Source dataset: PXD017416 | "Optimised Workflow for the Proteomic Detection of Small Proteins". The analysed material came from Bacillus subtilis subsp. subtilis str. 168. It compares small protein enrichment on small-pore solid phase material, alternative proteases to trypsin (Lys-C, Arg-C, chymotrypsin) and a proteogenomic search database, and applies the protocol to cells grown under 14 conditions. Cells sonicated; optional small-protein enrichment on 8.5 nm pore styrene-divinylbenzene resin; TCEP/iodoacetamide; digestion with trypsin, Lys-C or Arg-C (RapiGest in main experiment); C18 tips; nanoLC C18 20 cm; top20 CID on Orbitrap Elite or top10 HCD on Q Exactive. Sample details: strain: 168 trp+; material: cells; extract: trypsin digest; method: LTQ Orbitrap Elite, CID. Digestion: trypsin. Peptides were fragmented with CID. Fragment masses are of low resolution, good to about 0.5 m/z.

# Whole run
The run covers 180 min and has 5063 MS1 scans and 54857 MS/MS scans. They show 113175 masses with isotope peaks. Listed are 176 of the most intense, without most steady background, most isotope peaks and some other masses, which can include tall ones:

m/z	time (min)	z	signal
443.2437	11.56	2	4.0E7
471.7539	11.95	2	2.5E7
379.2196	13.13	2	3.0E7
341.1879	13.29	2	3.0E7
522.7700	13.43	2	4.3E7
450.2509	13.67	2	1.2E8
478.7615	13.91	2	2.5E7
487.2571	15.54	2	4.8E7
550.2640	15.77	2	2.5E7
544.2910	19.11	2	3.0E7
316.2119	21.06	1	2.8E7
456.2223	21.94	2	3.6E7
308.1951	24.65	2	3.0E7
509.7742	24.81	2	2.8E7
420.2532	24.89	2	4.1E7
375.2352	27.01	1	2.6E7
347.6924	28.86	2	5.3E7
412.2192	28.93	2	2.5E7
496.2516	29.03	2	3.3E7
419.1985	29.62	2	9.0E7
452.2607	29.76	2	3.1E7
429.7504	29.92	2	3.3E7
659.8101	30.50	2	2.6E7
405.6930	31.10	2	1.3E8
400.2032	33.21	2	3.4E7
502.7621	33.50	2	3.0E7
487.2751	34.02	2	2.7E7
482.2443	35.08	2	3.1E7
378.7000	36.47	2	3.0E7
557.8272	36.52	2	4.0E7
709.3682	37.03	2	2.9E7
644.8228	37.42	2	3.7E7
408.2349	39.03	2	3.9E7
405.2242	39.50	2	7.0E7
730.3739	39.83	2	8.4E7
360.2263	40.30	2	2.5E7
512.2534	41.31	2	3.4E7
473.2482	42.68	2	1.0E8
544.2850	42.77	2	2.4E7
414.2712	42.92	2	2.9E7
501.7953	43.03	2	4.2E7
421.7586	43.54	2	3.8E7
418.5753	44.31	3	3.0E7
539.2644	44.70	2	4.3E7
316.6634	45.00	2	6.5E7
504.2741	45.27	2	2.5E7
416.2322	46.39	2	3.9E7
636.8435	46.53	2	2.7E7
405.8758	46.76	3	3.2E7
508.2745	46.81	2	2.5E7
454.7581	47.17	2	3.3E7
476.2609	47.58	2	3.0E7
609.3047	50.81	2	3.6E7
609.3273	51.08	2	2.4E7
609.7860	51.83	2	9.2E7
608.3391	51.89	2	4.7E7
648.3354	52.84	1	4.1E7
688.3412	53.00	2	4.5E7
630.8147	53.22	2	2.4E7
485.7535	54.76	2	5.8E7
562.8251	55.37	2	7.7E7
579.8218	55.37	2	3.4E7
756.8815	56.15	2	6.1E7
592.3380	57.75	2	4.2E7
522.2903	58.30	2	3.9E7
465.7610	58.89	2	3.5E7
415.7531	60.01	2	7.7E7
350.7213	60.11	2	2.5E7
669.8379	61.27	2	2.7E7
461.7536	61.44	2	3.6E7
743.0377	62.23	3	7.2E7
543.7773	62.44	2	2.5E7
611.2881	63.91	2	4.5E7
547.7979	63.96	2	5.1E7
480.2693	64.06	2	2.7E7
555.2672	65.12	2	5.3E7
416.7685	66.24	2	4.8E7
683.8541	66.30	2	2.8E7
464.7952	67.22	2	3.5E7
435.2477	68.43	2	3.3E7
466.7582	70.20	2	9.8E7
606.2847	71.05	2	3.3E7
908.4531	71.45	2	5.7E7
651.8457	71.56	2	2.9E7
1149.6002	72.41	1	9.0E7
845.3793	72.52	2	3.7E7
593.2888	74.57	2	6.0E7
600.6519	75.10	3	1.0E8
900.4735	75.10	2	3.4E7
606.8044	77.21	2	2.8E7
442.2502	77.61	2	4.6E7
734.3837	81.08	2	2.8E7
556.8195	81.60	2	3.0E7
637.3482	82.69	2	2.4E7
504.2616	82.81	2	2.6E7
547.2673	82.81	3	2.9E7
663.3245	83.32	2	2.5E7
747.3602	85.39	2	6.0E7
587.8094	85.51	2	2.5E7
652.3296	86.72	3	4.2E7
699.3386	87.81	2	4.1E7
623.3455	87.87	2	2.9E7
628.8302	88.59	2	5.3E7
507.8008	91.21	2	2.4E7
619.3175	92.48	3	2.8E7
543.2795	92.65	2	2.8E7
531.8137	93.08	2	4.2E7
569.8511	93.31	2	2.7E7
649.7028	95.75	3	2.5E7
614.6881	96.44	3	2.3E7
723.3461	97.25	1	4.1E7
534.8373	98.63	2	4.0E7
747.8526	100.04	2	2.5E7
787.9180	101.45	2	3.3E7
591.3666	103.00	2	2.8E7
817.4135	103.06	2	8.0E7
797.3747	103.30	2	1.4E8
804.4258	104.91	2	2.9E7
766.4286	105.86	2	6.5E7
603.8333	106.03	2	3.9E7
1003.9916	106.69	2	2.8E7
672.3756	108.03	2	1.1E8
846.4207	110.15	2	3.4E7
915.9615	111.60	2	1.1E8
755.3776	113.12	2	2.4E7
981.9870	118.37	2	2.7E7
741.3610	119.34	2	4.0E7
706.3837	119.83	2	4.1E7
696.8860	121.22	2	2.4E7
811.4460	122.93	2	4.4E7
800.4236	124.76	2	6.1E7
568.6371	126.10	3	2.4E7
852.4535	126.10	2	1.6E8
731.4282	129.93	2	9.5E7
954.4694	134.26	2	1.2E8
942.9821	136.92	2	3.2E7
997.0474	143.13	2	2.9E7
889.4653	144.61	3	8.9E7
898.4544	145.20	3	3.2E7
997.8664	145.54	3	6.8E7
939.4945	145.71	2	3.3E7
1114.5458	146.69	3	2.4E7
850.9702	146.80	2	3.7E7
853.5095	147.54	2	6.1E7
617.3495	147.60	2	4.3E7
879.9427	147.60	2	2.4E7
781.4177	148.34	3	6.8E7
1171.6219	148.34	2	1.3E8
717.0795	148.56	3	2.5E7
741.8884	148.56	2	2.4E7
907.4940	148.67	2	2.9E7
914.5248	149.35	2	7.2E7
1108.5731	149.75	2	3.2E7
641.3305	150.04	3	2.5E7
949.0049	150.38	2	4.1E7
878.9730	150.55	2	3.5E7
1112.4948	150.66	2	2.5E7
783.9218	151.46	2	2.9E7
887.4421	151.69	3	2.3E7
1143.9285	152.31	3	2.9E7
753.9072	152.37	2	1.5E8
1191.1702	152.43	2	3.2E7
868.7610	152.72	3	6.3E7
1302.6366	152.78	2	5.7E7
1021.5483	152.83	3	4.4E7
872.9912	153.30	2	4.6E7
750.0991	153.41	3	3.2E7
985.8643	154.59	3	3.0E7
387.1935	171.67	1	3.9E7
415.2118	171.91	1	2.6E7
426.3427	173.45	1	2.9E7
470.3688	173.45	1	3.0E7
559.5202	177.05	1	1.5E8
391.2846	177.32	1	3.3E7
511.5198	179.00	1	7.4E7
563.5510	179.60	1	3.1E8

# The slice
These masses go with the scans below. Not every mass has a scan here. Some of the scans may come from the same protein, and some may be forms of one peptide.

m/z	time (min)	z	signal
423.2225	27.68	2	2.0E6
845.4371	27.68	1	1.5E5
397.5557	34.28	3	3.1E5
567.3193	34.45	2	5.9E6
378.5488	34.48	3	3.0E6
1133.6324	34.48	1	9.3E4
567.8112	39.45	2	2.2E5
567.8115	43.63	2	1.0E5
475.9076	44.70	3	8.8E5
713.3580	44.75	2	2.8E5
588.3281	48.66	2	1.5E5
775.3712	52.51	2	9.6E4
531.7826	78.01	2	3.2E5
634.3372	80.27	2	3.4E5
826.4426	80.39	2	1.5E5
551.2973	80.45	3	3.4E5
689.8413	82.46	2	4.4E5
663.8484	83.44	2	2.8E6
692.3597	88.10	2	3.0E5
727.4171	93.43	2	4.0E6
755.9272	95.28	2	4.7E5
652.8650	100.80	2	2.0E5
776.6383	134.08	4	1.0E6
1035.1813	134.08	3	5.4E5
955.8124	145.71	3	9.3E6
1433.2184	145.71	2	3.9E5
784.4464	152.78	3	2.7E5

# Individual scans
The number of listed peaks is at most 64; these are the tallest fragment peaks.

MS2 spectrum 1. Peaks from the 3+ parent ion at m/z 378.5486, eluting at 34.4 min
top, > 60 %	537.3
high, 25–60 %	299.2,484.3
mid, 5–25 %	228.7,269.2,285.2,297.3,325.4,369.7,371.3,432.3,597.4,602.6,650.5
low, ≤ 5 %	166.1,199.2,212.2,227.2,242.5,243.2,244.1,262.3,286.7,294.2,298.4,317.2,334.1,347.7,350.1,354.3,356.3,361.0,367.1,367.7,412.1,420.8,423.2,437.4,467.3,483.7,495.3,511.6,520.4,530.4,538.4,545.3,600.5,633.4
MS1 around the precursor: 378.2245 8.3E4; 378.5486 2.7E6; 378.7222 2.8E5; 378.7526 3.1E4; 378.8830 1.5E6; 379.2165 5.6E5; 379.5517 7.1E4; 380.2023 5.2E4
Identified fragments:
423.2: y3
212.2: y3++
537.3: y4
269.2: y4++
650.5: y5
371.3: b3
484.3: b4
597.4: b5
299.2: b5++
356.3: b6++
420.8: b7++
354.3: b3-NH3
538.4: y4 isotope
Interpretation: KNQLINEFK, 99%
Protein: Small ribosomal subunit protein uS15 (rpsO, P21473)

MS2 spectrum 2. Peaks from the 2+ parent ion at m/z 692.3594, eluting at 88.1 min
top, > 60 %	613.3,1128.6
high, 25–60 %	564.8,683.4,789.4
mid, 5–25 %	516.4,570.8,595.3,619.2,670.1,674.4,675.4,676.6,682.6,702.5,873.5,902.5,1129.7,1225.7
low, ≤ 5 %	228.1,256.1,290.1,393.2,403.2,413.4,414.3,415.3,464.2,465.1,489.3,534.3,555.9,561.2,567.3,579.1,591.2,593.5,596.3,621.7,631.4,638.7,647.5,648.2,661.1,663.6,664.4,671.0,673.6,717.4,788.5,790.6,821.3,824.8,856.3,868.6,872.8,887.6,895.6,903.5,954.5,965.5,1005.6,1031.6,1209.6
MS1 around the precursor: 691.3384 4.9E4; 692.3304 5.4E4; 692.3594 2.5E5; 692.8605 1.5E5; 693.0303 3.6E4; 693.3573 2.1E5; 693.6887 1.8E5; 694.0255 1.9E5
Identified fragments:
290.1: y2
403.2: y3
516.4: y4
631.4: y5
702.5: y6
789.4: y7
902.5: y8
1031.6: y9
1128.6: y10
564.8: y10++
1225.7: y11
613.3: y11++
256.1: b2
595.3: b5
868.6: b8
1209.6: b11
464.2: b4-H2O
664.4: b6-H2O
567.3: a5
683.4: p-H2O++
596.3: b5 isotope
903.5: y8 isotope
1129.7: y10 isotope
Interpretation: (+57.02)-TPPELSADIIDR, 80%
Protein: Cell shape-determining protein Mbl (mbl, P39751), if the peptide is right

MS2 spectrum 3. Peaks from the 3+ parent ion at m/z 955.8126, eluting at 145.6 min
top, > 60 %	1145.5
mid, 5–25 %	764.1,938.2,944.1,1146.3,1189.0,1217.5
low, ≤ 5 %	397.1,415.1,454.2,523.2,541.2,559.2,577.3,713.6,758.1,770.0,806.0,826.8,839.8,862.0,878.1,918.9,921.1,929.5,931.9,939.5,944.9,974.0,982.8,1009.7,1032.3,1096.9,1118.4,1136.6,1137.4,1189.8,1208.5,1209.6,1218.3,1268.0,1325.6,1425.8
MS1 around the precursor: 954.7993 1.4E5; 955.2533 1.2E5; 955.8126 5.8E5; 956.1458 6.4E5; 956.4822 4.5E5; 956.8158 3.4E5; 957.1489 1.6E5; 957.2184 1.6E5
Identified fragments:
770.0: y13++
982.8: y17++
1032.3: y18++
1145.5: y20++
764.1: y20+++
1189.0: y21++
1217.5: y22++
1268.0: y23++
1325.6: y24++
415.1: b4-H2O
559.2: b6-H2O
Interpretation: ESDTGSPEVQIAILTDSINNLNEHLR, 99%
Protein: Small ribosomal subunit protein uS15 (rpsO, P21473)

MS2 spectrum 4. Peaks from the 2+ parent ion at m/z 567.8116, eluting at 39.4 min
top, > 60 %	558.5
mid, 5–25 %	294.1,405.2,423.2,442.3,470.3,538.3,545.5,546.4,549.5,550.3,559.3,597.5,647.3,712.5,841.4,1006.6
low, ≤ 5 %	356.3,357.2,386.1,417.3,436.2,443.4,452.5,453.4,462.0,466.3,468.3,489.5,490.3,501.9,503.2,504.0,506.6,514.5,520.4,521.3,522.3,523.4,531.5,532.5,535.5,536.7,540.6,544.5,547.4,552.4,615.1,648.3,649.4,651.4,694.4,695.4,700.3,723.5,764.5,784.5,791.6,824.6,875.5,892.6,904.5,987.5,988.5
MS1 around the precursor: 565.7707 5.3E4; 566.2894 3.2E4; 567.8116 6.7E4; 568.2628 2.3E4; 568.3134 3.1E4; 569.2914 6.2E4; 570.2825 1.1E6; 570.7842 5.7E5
Identified fragments:
294.1: y2
423.2: y3
538.3: y4
651.4: y5
764.5: y6
1006.6: y8
597.5: b5
712.5: b6
841.4: b7
405.2: y3-H2O
875.5: y7-NH3
466.3: b4-H2O
694.4: b6-H2O
558.5: p-H2O++
Interpretation: KNQLIN(+0.98)EFK, 99%
Protein: Small ribosomal subunit protein uS15 (rpsO, P21473)

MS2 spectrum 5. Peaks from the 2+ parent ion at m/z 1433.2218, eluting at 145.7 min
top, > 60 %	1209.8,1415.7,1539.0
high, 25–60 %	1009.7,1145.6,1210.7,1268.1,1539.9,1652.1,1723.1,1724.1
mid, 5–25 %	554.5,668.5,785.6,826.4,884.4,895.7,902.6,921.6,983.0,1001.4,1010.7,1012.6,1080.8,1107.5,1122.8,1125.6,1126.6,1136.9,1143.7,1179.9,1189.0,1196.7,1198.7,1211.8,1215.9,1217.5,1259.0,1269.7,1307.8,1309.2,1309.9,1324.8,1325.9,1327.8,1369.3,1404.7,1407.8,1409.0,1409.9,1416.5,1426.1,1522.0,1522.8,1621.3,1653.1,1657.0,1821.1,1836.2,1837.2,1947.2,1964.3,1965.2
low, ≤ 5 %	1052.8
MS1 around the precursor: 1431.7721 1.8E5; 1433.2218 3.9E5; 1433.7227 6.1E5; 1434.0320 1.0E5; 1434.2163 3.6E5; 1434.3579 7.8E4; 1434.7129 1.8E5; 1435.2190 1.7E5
Same neutral mass as scan 3, in a different charge state and at about the same time. The peaks in common include scan 3's y20++, y21++, y22++ and y23++.
Identified fragments:
554.5: y4
668.5: y5
895.7: y7
1009.7: y8
1122.8: y9
1209.8: y10
1324.8: y11
1426.1: y12
1539.0: y13
1652.1: y14
1723.1: y15
1836.2: y16
1964.3: y17
1145.6: y20++
1189.0: y21++
1217.5: y22++
1268.1: y23++
902.6: b9
1143.7: b11
1327.8: b13
1657.0: b16
1307.8: y11-NH3
1407.8: y12-H2O
1522.0: y13-NH3
1947.2: y17-NH3
1179.9: y21-H2O++
1259.0: y23-H2O++
1012.6: b10-H2O
1125.6: b11-H2O
1196.7: b12-H2O
1309.9: b13-H2O
1010.7: y8 isotope
1210.7: y10 isotope
1522.8: y13-NH3 isotope
1539.9: y13 isotope
1653.1: y14 isotope
1724.1: y15 isotope
1837.2: y16 isotope
1965.2: y17 isotope
Interpretation: ESDTGSPEVQIAILTDSINNLNEHLR, 99%
Protein: Small ribosomal subunit protein uS15 (rpsO, P21473)

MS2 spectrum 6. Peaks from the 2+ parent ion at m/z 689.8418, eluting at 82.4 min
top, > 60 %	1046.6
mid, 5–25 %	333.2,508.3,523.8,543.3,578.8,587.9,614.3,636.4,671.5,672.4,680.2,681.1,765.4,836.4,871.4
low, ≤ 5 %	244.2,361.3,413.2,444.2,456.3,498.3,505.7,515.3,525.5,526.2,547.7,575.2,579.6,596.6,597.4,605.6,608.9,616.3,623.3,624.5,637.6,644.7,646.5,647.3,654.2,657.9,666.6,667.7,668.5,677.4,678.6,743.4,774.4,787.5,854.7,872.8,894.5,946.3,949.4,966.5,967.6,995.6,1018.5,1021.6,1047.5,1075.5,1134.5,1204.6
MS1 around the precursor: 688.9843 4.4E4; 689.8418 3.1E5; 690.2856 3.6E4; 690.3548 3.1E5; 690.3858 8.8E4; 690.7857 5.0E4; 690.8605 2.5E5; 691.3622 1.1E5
Identified fragments:
361.3: y3
508.3: y4
636.4: y5
765.4: y6
836.4: y7
949.4: y8
1046.6: y9
523.8: y9++
587.9: y10++
333.2: b3
543.3: b5
614.3: b6
743.4: b7
871.4: b8
1018.5: b9
1204.6: b11
578.8: y10-H2O++
413.2: b4-NH3
597.4: b6-NH3
681.1: p-H2O++
637.6: y5 isotope
Interpretation: GFQPLAEQFGER, 99%
Protein: Uncharacterized UDP-glucosyltransferase YojK (yojK, O31853)

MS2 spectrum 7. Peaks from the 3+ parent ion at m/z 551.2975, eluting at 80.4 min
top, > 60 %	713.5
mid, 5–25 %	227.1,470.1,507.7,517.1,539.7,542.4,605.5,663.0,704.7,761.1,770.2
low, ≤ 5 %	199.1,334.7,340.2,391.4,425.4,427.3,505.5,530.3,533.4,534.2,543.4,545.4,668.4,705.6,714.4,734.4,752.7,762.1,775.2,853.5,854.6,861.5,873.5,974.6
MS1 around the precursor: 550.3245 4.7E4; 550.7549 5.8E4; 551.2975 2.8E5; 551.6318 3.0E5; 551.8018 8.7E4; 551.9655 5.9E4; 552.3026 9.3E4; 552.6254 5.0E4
Identified fragments:
668.4: y5
505.5: y8++
663.0: y11++
713.5: y12++
770.2: y13++
227.1: b2
470.1: y12-H2O+++
761.1: y13-H2O++
507.7: y13-H2O+++
199.1: a2
545.4: p-H2O+++
Interpretation: ILTDSINNLNEHLR, 99%
Protein: Small ribosomal subunit protein uS15 (rpsO, P21473)

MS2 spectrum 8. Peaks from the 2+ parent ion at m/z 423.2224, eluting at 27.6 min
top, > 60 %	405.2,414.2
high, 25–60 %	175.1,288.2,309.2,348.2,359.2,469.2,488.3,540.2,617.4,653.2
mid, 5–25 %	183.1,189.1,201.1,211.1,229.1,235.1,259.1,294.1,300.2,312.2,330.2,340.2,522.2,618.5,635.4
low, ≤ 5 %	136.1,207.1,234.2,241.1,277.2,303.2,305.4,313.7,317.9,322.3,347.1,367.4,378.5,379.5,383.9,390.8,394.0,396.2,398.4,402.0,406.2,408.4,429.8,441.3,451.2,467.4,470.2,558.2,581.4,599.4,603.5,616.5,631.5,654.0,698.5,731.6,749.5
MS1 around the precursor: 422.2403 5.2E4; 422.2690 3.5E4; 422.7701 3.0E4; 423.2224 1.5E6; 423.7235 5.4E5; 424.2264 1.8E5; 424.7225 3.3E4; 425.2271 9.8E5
Identified fragments:
175.1: y1
288.2: y2
359.2: y3
488.3: y4
617.4: y5
309.2: y5++
229.1: b2
599.4: y5-H2O
300.2: y5-H2O++
211.1: b2-H2O
340.2: b3-H2O
469.2: b4-H2O
540.2: b5-H2O
201.1: a2
330.2: a3
414.2: p-H2O++
618.5: y5 isotope
Interpretation: EVEEALR, 98%
Protein: Cell shape-determining protein Mbl (mbl, P39751)

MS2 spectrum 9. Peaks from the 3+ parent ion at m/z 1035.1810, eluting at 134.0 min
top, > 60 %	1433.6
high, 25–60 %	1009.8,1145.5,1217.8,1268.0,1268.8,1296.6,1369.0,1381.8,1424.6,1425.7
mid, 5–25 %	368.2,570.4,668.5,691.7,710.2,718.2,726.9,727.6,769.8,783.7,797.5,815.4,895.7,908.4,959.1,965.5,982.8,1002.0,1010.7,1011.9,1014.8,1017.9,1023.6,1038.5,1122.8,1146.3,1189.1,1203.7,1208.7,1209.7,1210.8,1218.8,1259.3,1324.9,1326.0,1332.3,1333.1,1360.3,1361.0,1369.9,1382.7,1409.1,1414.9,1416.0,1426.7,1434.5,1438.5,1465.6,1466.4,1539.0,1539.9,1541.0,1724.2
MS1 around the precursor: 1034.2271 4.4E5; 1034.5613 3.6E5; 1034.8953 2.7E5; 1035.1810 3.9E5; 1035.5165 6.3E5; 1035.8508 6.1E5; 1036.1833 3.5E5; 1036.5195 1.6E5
Relative to scan 5, the neutral mass is about 238.09 Da heavier. Shared peaks include scan 5's y8, y9, y10, y11, y12, y13, y20++ and y23++. Shifted by that mass: scan 5's b11 to 1381.8 (b13 here).
Identified fragments:
668.5: y5
895.7: y7
1009.8: y8
1122.8: y9
1209.7: y10
1324.9: y11
1425.7: y12
1539.0: y13
1145.5: y20++
1268.0: y23++
1369.0: y25++
1433.6: y26++
1002.0: y27+++
368.2: b3
570.4: b5
815.4: b8
1268.8: b12
1381.8: b13
691.7: b13++
726.9: b14++
783.7: b15++
1409.1: b26++
1465.6: b27++
797.5: b8-H2O
718.2: b14-H2O++
982.8: y17++ or b19-H2O++
1023.6: b10-H2O or y18-H2O++
1010.7: y8 isotope
1210.8: y10 isotope
1326.0: y11 isotope
1382.7: b13 isotope
1426.7: y12 isotope
1539.9: y13 isotope
Interpretation: THESDTGSPEVQIAILTDSINNLNEHLR, 99%
Protein: Small ribosomal subunit protein uS15 (rpsO, P21473)

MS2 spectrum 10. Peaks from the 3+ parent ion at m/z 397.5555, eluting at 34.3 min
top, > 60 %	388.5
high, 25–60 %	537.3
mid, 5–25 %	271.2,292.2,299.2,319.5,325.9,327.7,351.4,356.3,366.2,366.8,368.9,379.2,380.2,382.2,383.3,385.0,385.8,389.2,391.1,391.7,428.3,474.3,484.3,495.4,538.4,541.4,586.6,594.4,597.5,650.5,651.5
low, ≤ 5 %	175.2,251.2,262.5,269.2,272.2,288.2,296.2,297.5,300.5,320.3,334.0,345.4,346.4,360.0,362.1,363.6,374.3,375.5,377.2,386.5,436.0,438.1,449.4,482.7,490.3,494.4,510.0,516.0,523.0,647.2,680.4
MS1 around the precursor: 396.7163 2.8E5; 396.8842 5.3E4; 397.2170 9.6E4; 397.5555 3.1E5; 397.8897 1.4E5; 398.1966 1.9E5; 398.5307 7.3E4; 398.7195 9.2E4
Identified fragments:
537.3: y4
650.5: y5
325.9: y5++
428.3: b3
541.4: b4
327.7: b5++
391.7: p-H2O+++
538.4: y4 isotope
Interpretation: (+57.02)-KNQLINEFK, 20%; alternatively K(+57.02)NQLINEFK, 5%
Protein: Small ribosomal subunit protein uS15 (rpsO, P21473), if the peptide is right

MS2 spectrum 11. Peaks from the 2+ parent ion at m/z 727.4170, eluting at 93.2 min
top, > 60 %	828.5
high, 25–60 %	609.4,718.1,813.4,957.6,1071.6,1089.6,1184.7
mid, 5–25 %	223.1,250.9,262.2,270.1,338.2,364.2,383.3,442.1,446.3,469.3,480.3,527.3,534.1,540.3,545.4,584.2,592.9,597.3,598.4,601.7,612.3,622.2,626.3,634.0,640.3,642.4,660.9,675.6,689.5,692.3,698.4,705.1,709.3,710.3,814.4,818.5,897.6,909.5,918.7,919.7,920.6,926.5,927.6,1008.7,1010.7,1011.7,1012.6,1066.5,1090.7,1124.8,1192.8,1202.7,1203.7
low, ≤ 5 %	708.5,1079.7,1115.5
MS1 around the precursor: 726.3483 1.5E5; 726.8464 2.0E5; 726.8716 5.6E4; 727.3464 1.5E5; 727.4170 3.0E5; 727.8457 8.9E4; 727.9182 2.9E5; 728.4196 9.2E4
Identified fragments:
262.2: y2
446.3: y4
545.4: y5
828.5: y8
957.6: y9
1071.6: y10
1184.7: y11
592.9: y11++
642.4: y12++
270.1: b3
383.3: b4
626.3: b6
909.5: b9
1008.7: b10
1079.7: b11
1192.8: b12
480.3: b5-NH3
609.4: b6-NH3
469.3: a5
527.3: y5-H2O or y10-H2O++
718.1: p-H2O++
Interpretation: GIVLNEPSVVALDK, 99%
Protein: Cell shape-determining protein Mbl (mbl, P39751)

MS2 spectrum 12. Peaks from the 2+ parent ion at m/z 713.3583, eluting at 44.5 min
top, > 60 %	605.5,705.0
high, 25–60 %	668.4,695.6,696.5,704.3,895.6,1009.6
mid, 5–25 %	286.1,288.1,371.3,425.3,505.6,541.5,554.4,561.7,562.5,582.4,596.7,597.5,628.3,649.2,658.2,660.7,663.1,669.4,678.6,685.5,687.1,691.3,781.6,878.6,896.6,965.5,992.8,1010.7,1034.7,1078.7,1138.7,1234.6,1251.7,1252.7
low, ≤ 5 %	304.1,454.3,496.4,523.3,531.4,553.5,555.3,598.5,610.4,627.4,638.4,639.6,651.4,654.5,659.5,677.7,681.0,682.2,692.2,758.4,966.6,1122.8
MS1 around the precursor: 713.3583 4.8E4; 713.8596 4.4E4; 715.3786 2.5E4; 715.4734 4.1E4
Compared with scan 7, the neutral mass is about 226.17 Da lighter. Shared peaks include scan 7's y5, y8++ and y11++.
Identified fragments:
425.3: y3
554.4: y4
668.4: y5
781.6: y6
895.6: y7
1009.6: y8
505.6: y8++
1122.8: y9
561.7: y9++
605.5: y10++
663.1: y11++
304.1: b3
531.4: b5
758.4: b7
1251.7: b11
651.4: y5-NH3
596.7: y10-H2O++
286.1: b3-H2O
627.4: b6-H2O
628.3: b6-NH3
1234.6: b11-NH3
704.3: p-H2O++
555.3: y4 isotope
669.4: y5 isotope
896.6: y7 isotope
1010.7: y8 isotope
1252.7: b11 isotope
Interpretation: TDSINNLNEHLR, 99%
Protein: Small ribosomal subunit protein uS15 (rpsO, P21473)

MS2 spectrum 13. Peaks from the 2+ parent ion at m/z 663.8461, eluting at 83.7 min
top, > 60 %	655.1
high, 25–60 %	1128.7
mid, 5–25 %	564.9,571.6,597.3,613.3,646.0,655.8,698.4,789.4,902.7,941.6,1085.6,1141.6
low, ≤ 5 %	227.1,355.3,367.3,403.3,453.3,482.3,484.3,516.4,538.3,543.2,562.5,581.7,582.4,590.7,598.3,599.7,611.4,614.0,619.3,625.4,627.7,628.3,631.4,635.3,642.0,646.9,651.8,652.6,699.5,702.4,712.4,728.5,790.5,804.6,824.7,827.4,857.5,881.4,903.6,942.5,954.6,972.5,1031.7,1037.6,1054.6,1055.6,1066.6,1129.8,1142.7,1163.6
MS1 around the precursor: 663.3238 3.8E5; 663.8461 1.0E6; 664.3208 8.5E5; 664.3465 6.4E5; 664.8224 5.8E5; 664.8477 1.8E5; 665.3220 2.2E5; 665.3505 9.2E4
Identified fragments:
631.4: y5
702.4: y6
789.4: y7
902.7: y8
1031.7: y9
1128.7: y10
564.9: y10++
538.3: b5
597.3: a6
613.3: y11++ or y5-H2O
655.1: p-H2O++
790.5: y7 isotope
903.6: y8 isotope
1129.8: y10 isotope
Interpretation: TPPELSADIIDR, 99%
Protein: Cell shape-determining protein Mbl (mbl, P39751)

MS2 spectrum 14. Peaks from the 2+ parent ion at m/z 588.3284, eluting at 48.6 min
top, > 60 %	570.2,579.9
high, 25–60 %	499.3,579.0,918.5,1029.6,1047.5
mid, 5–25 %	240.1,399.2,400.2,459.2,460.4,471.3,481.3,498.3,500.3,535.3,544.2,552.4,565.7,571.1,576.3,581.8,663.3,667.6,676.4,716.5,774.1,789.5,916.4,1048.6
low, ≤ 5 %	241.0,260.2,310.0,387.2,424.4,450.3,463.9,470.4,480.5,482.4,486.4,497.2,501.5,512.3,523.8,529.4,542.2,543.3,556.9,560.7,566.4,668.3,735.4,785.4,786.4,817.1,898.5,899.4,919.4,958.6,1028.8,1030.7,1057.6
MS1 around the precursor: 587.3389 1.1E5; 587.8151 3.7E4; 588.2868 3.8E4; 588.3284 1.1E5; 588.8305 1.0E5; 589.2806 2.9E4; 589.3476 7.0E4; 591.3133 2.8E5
Identified fragments:
260.2: y2
460.4: y4
676.4: y6
789.5: y7
918.5: y8
1047.5: y9
387.2: b3
500.3: b4
716.5: b6
916.4: b8
1029.6: b9
240.1: b2-H2O
570.2: b5-NH3
785.4: b7-H2O
898.5: b8-H2O
899.4: b8-NH3
579.0: p-H2O++
571.1: b5-NH3 isotope
919.4: y8 isotope
1030.7: b9 isotope
1048.6: y9 isotope
Interpretation: KEELSESLLK, 99%
Protein: Uncharacterized UDP-glucosyltransferase YojK (yojK, O31853)

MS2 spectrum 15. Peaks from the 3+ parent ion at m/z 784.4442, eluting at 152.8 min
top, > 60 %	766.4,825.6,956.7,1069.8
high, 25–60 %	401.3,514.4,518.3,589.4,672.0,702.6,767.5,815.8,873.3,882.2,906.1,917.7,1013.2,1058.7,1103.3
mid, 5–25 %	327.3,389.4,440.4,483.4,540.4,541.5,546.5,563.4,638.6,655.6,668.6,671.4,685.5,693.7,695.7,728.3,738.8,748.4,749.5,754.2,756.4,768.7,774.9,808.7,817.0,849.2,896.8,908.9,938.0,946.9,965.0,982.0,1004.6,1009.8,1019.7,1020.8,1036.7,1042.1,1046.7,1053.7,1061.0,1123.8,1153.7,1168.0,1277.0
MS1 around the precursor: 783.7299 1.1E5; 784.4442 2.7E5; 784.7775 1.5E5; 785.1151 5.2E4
Identified fragments:
389.4: y3
518.3: y4
589.4: y5
702.6: y6
1058.7: y9
672.0: y12++
849.2: y16++
906.1: y18++
956.7: y19++
1013.2: y20++
1069.8: y21++
327.3: b3
440.4: b4
655.6: b7
896.8: b10
1009.8: b11
1123.8: b12
825.6: b17++
882.2: b18++
917.7: b19++
1046.7: b21++
1103.3: b22++
685.5: y6-NH3
1153.7: y10-H2O
873.3: b18-H2O++
Interpretation: (+57.02)-GVIITGGGALLNGLDQLLAEELK, 65%
Protein: Cell shape-determining protein Mbl (mbl, P39751), if the peptide is right

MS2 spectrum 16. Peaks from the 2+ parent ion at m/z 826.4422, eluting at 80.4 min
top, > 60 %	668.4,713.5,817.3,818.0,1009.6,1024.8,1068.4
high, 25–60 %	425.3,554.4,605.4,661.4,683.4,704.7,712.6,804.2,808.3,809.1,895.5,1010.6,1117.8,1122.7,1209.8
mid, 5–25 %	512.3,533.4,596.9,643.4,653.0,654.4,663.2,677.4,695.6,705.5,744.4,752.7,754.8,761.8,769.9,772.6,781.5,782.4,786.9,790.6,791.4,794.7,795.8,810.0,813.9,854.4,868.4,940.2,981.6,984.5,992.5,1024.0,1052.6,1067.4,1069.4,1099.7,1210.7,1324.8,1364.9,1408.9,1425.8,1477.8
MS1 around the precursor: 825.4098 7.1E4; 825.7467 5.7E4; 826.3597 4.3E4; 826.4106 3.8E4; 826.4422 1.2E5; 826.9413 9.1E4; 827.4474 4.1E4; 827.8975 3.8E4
Same neutral mass as scan 7, at another charge and at about the same time. Shared peaks include scan 7's y5, y11++, y12++ and y13++.
Identified fragments:
425.3: y3
554.4: y4
668.4: y5
781.5: y6
895.5: y7
1009.6: y8
1122.7: y9
1209.8: y10
605.4: y10++
1324.8: y11
663.2: y11++
1425.8: y12
713.5: y12++
769.9: y13++
643.4: b6
984.5: b9
1364.9: b12
1477.8: b13
992.5: y8-NH3
512.3: b5-H2O
817.3: p-H2O++
782.4: y6 isotope
1010.6: y8 isotope
1210.7: y10 isotope
Interpretation: ILTDSINNLNEHLR, 99%
Protein: Small ribosomal subunit protein uS15 (rpsO, P21473)

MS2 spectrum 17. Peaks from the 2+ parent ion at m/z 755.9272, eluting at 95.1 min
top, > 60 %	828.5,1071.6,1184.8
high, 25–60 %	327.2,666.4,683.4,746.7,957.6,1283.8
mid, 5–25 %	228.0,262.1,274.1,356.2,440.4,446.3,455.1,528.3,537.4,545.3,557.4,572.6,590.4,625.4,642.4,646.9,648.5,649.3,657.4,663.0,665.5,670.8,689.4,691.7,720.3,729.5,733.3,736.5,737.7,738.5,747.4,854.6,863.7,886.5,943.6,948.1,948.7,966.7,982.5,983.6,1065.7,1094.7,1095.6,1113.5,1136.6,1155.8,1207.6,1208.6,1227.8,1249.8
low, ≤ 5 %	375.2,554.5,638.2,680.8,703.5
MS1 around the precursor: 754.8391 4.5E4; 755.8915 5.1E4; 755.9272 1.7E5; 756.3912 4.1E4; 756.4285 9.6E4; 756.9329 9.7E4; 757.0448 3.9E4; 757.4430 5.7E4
Identified fragments:
262.1: y2
375.2: y3
446.3: y4
545.3: y5
828.5: y8
957.6: y9
1071.6: y10
1184.8: y11
1283.8: y12
642.4: y12++
327.2: b3
440.4: b4
683.4: b6
966.7: b9
1065.7: b10
1136.6: b11
1249.8: b12
528.3: y5-NH3
537.4: b5-NH3
665.5: b6-H2O
666.4: b6-NH3
948.7: b9-H2O
746.7: p-H2O++
Interpretation: (+57.02)-GIVLNEPSVVALDK, 40%
Protein: Cell shape-determining protein Mbl (mbl, P39751), if the peptide is right

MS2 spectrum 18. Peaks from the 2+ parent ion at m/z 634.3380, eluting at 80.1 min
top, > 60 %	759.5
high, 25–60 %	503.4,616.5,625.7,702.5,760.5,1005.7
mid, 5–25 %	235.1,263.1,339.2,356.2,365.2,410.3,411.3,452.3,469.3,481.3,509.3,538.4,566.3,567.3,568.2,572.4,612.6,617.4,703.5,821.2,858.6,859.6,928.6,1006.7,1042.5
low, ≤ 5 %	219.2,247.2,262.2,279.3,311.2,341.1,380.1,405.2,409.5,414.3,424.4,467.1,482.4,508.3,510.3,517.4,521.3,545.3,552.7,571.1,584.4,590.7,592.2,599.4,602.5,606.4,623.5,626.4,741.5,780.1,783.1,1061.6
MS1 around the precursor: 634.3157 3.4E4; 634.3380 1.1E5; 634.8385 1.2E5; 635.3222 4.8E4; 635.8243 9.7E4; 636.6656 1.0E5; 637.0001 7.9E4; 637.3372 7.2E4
Identified fragments:
405.2: y3
702.5: y6
759.5: y7
858.6: y8
1005.7: y9
503.4: y9++
263.1: b2
410.3: b3
509.3: b4
566.3: b5
741.5: y7-H2O
235.1: a2
481.3: a4
538.4: a5
625.7: p-H2O++
411.3: b3 isotope
510.3: b4 isotope
567.3: b5 isotope
703.5: y6 isotope
760.5: y7 isotope
859.6: y8 isotope
1006.7: y9 isotope
Interpretation: YVFVGPSITER, 99%
Protein: Uncharacterized UDP-glucosyltransferase YojK (yojK, O31853)

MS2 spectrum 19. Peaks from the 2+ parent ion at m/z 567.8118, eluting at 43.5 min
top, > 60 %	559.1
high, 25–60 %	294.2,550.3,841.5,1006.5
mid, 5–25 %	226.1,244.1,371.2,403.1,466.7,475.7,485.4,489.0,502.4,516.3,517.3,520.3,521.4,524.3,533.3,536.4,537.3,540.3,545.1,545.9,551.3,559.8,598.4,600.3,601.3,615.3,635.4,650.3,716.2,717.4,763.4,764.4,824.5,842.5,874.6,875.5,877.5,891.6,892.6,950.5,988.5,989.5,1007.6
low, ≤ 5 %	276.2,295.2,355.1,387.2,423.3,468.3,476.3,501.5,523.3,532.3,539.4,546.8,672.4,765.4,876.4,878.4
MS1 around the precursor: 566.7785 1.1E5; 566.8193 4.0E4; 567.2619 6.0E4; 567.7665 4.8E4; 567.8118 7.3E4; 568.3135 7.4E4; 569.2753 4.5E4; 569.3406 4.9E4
The same precursor as scan 4, but 4 min later. A modification may sit on another residue here, which would move the fragments between the two sites. Shared peaks include scan 4's b7, y2, y3 and y8.
Identified fragments:
294.2: y2
423.3: y3
537.3: y4
650.3: y5
763.4: y6
891.6: y7
1006.5: y8
244.1: b2
485.4: b4
598.4: b5
841.5: b7
988.5: b8
276.2: y2-H2O
520.3: y4-NH3
874.6: y7-NH3
226.1: b2-H2O
355.1: b3-NH3
468.3: b4-NH3
824.5: b7-NH3
559.1: p-H2O++
842.5: b7 isotope
892.6: y7 isotope
1007.6: y8 isotope
Interpretation: KN(+0.98)QLINEFK, 90%; alternatively KNQ(+0.98)LINEFK, 5%
Protein: Small ribosomal subunit protein uS15 (rpsO, P21473)

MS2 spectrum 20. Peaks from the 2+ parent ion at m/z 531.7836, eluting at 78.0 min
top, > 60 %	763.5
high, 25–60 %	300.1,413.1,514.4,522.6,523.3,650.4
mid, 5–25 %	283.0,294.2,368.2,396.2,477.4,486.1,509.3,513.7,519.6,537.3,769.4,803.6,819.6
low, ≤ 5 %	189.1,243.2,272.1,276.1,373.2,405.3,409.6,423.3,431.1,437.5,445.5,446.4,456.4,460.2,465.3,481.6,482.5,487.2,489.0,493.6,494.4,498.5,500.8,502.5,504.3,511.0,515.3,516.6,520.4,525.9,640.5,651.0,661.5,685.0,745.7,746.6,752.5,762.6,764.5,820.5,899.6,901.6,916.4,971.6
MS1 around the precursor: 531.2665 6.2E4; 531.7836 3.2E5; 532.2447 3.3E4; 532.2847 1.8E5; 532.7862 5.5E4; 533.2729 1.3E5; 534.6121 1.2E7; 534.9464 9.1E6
Against scan 1, this peptide measures about 71.07 Da lighter. The peaks in common include scan 1's y3, y4 and y5. Shifted by that mass: that scan's b3 to 300.1 (b2 here), b4 to 413.1 (b3 here).
Identified fragments:
294.2: y2
423.3: y3
537.3: y4
650.4: y5
763.5: y6
300.1: b2
413.1: b3
640.5: b5
769.4: b6
916.4: b7
283.0: b2-NH3
396.2: b3-NH3
509.3: b4-NH3
272.1: a2
522.6: p-H2O++
764.5: y6 isotope
Interpretation: (+57.02)-NQLINEFK, 75%
Protein: Small ribosomal subunit protein uS15 (rpsO, P21473), if the peptide is right

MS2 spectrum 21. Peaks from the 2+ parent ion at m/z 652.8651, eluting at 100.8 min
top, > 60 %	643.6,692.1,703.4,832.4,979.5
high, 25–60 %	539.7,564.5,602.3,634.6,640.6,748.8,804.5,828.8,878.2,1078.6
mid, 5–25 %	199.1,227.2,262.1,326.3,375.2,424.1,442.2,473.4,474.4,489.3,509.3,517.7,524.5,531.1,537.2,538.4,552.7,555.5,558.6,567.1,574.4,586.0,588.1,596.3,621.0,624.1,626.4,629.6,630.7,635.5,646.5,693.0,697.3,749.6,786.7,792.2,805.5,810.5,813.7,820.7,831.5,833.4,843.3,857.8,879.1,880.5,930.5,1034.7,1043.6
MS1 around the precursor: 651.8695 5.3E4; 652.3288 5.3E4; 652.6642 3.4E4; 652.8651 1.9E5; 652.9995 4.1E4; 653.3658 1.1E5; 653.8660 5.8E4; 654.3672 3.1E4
Identified fragments:
262.1: y2
375.2: y3
474.4: y4
646.5: y6
703.4: y7
832.4: y8
979.5: y9
1078.6: y10
539.7: y10++
596.3: y11++
227.2: b2
326.3: b3
473.4: b4
602.3: b5
831.5: b8
930.5: b9
1043.6: b10
199.1: a2
574.4: a5
643.6: p-H2O++
833.4: y8 isotope
Interpretation: LIVFEGN(+0.98)GVISR, 98%
Protein: Uncharacterized ABC transporter ATP-binding protein YfmR (yfmR, O06476)

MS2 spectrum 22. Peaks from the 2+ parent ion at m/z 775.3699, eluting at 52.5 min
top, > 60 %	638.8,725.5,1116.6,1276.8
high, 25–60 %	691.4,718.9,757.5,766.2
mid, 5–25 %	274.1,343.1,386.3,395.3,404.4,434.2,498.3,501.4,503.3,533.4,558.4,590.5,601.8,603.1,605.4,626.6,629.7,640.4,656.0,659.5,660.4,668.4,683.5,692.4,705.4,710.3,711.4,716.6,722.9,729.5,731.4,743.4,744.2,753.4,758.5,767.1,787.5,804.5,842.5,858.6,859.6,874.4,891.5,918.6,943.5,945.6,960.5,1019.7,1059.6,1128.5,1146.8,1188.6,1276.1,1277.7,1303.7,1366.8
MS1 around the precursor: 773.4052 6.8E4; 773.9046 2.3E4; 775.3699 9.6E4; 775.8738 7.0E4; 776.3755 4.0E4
Identified fragments:
404.4: y3
590.5: y5
691.4: y6
804.5: y7
918.6: y8
1116.6: y10
1276.8: y11
638.8: y11++
718.9: y12++
274.1: b2
434.2: b3
859.6: b7
960.5: b8
1146.8: b10
386.3: y3-H2O
787.5: y7-NH3
501.4: y9-H2O++
729.5: b6-NH3
842.5: b7-NH3
943.5: b8-NH3
1128.5: b10-H2O
503.3: y4 or a4
766.2: p-H2O++
692.4: y6 isotope
1277.7: y11 isotope
Interpretation: IC(+57.02)C(+57.02)PTNITSVEQK, 99%
Protein: Cell shape-determining protein Mbl (mbl, P39751)

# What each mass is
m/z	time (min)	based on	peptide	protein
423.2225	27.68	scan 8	EVEEALR	mbl
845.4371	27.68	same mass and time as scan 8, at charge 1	EVEEALR	mbl
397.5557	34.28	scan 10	(+57.02)-KNQLINEFK (only a guess)	rpsO, if the peptide is right
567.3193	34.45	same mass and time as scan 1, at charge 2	KNQLINEFK	rpsO
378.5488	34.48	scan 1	KNQLINEFK	rpsO
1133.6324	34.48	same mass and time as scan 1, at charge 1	KNQLINEFK	rpsO
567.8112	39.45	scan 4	KNQLIN(+0.98)EFK	rpsO
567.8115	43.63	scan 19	KN(+0.98)QLINEFK (site uncertain)	rpsO
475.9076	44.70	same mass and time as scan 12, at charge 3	TDSINNLNEHLR	rpsO
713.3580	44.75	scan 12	TDSINNLNEHLR	rpsO
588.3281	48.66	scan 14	KEELSESLLK	yojK
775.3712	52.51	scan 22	IC(+57.02)C(+57.02)PTNITSVEQK	mbl
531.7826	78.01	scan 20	(+57.02)-NQLINEFK (uncertain)	rpsO, if the peptide is right
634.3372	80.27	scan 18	YVFVGPSITER	yojK
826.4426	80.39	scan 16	ILTDSINNLNEHLR	rpsO
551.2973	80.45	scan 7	ILTDSINNLNEHLR	rpsO
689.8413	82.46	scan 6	GFQPLAEQFGER	yojK
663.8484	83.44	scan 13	TPPELSADIIDR	mbl
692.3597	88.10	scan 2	(+57.02)-TPPELSADIIDR (uncertain)	mbl, if the peptide is right
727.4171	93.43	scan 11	GIVLNEPSVVALDK	mbl
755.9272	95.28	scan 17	(+57.02)-GIVLNEPSVVALDK (only a guess)	mbl, if the peptide is right
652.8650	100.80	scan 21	LIVFEGN(+0.98)GVISR	yfmR
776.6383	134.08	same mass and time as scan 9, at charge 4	THESDTGSPEVQIAILTDSINNLNEHLR	rpsO
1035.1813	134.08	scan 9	THESDTGSPEVQIAILTDSINNLNEHLR	rpsO
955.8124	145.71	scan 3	ESDTGSPEVQIAILTDSINNLNEHLR	rpsO
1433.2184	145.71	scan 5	ESDTGSPEVQIAILTDSINNLNEHLR	rpsO
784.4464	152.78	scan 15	(+57.02)-GVIITGGGALLNGLDQLLAEELK (uncertain)	mbl, if the peptide is right

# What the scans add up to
- Scans 1, 3, 4, 5, 7, 9, 12, 16 and 19: 5 peptides of Small ribosomal subunit protein uS15 (rpsO, P21473). These scans cover residues 8-44 of its 89 residues. Scans 10 and 20 may belong here too.
- Scans 6, 14 and 18: 3 peptides of Uncharacterized UDP-glucosyltransferase YojK (yojK, O31853). These scans cover residues 195-217 and 347-356 of its 405 residues.
- Scans 8, 11, 13 and 22: 4 peptides of Cell shape-determining protein Mbl (mbl, P39751). These scans cover residues 23-36, 100-112, 243-249 and 266-277 of its 333 residues. Scans 2, 15 and 17 may belong here too.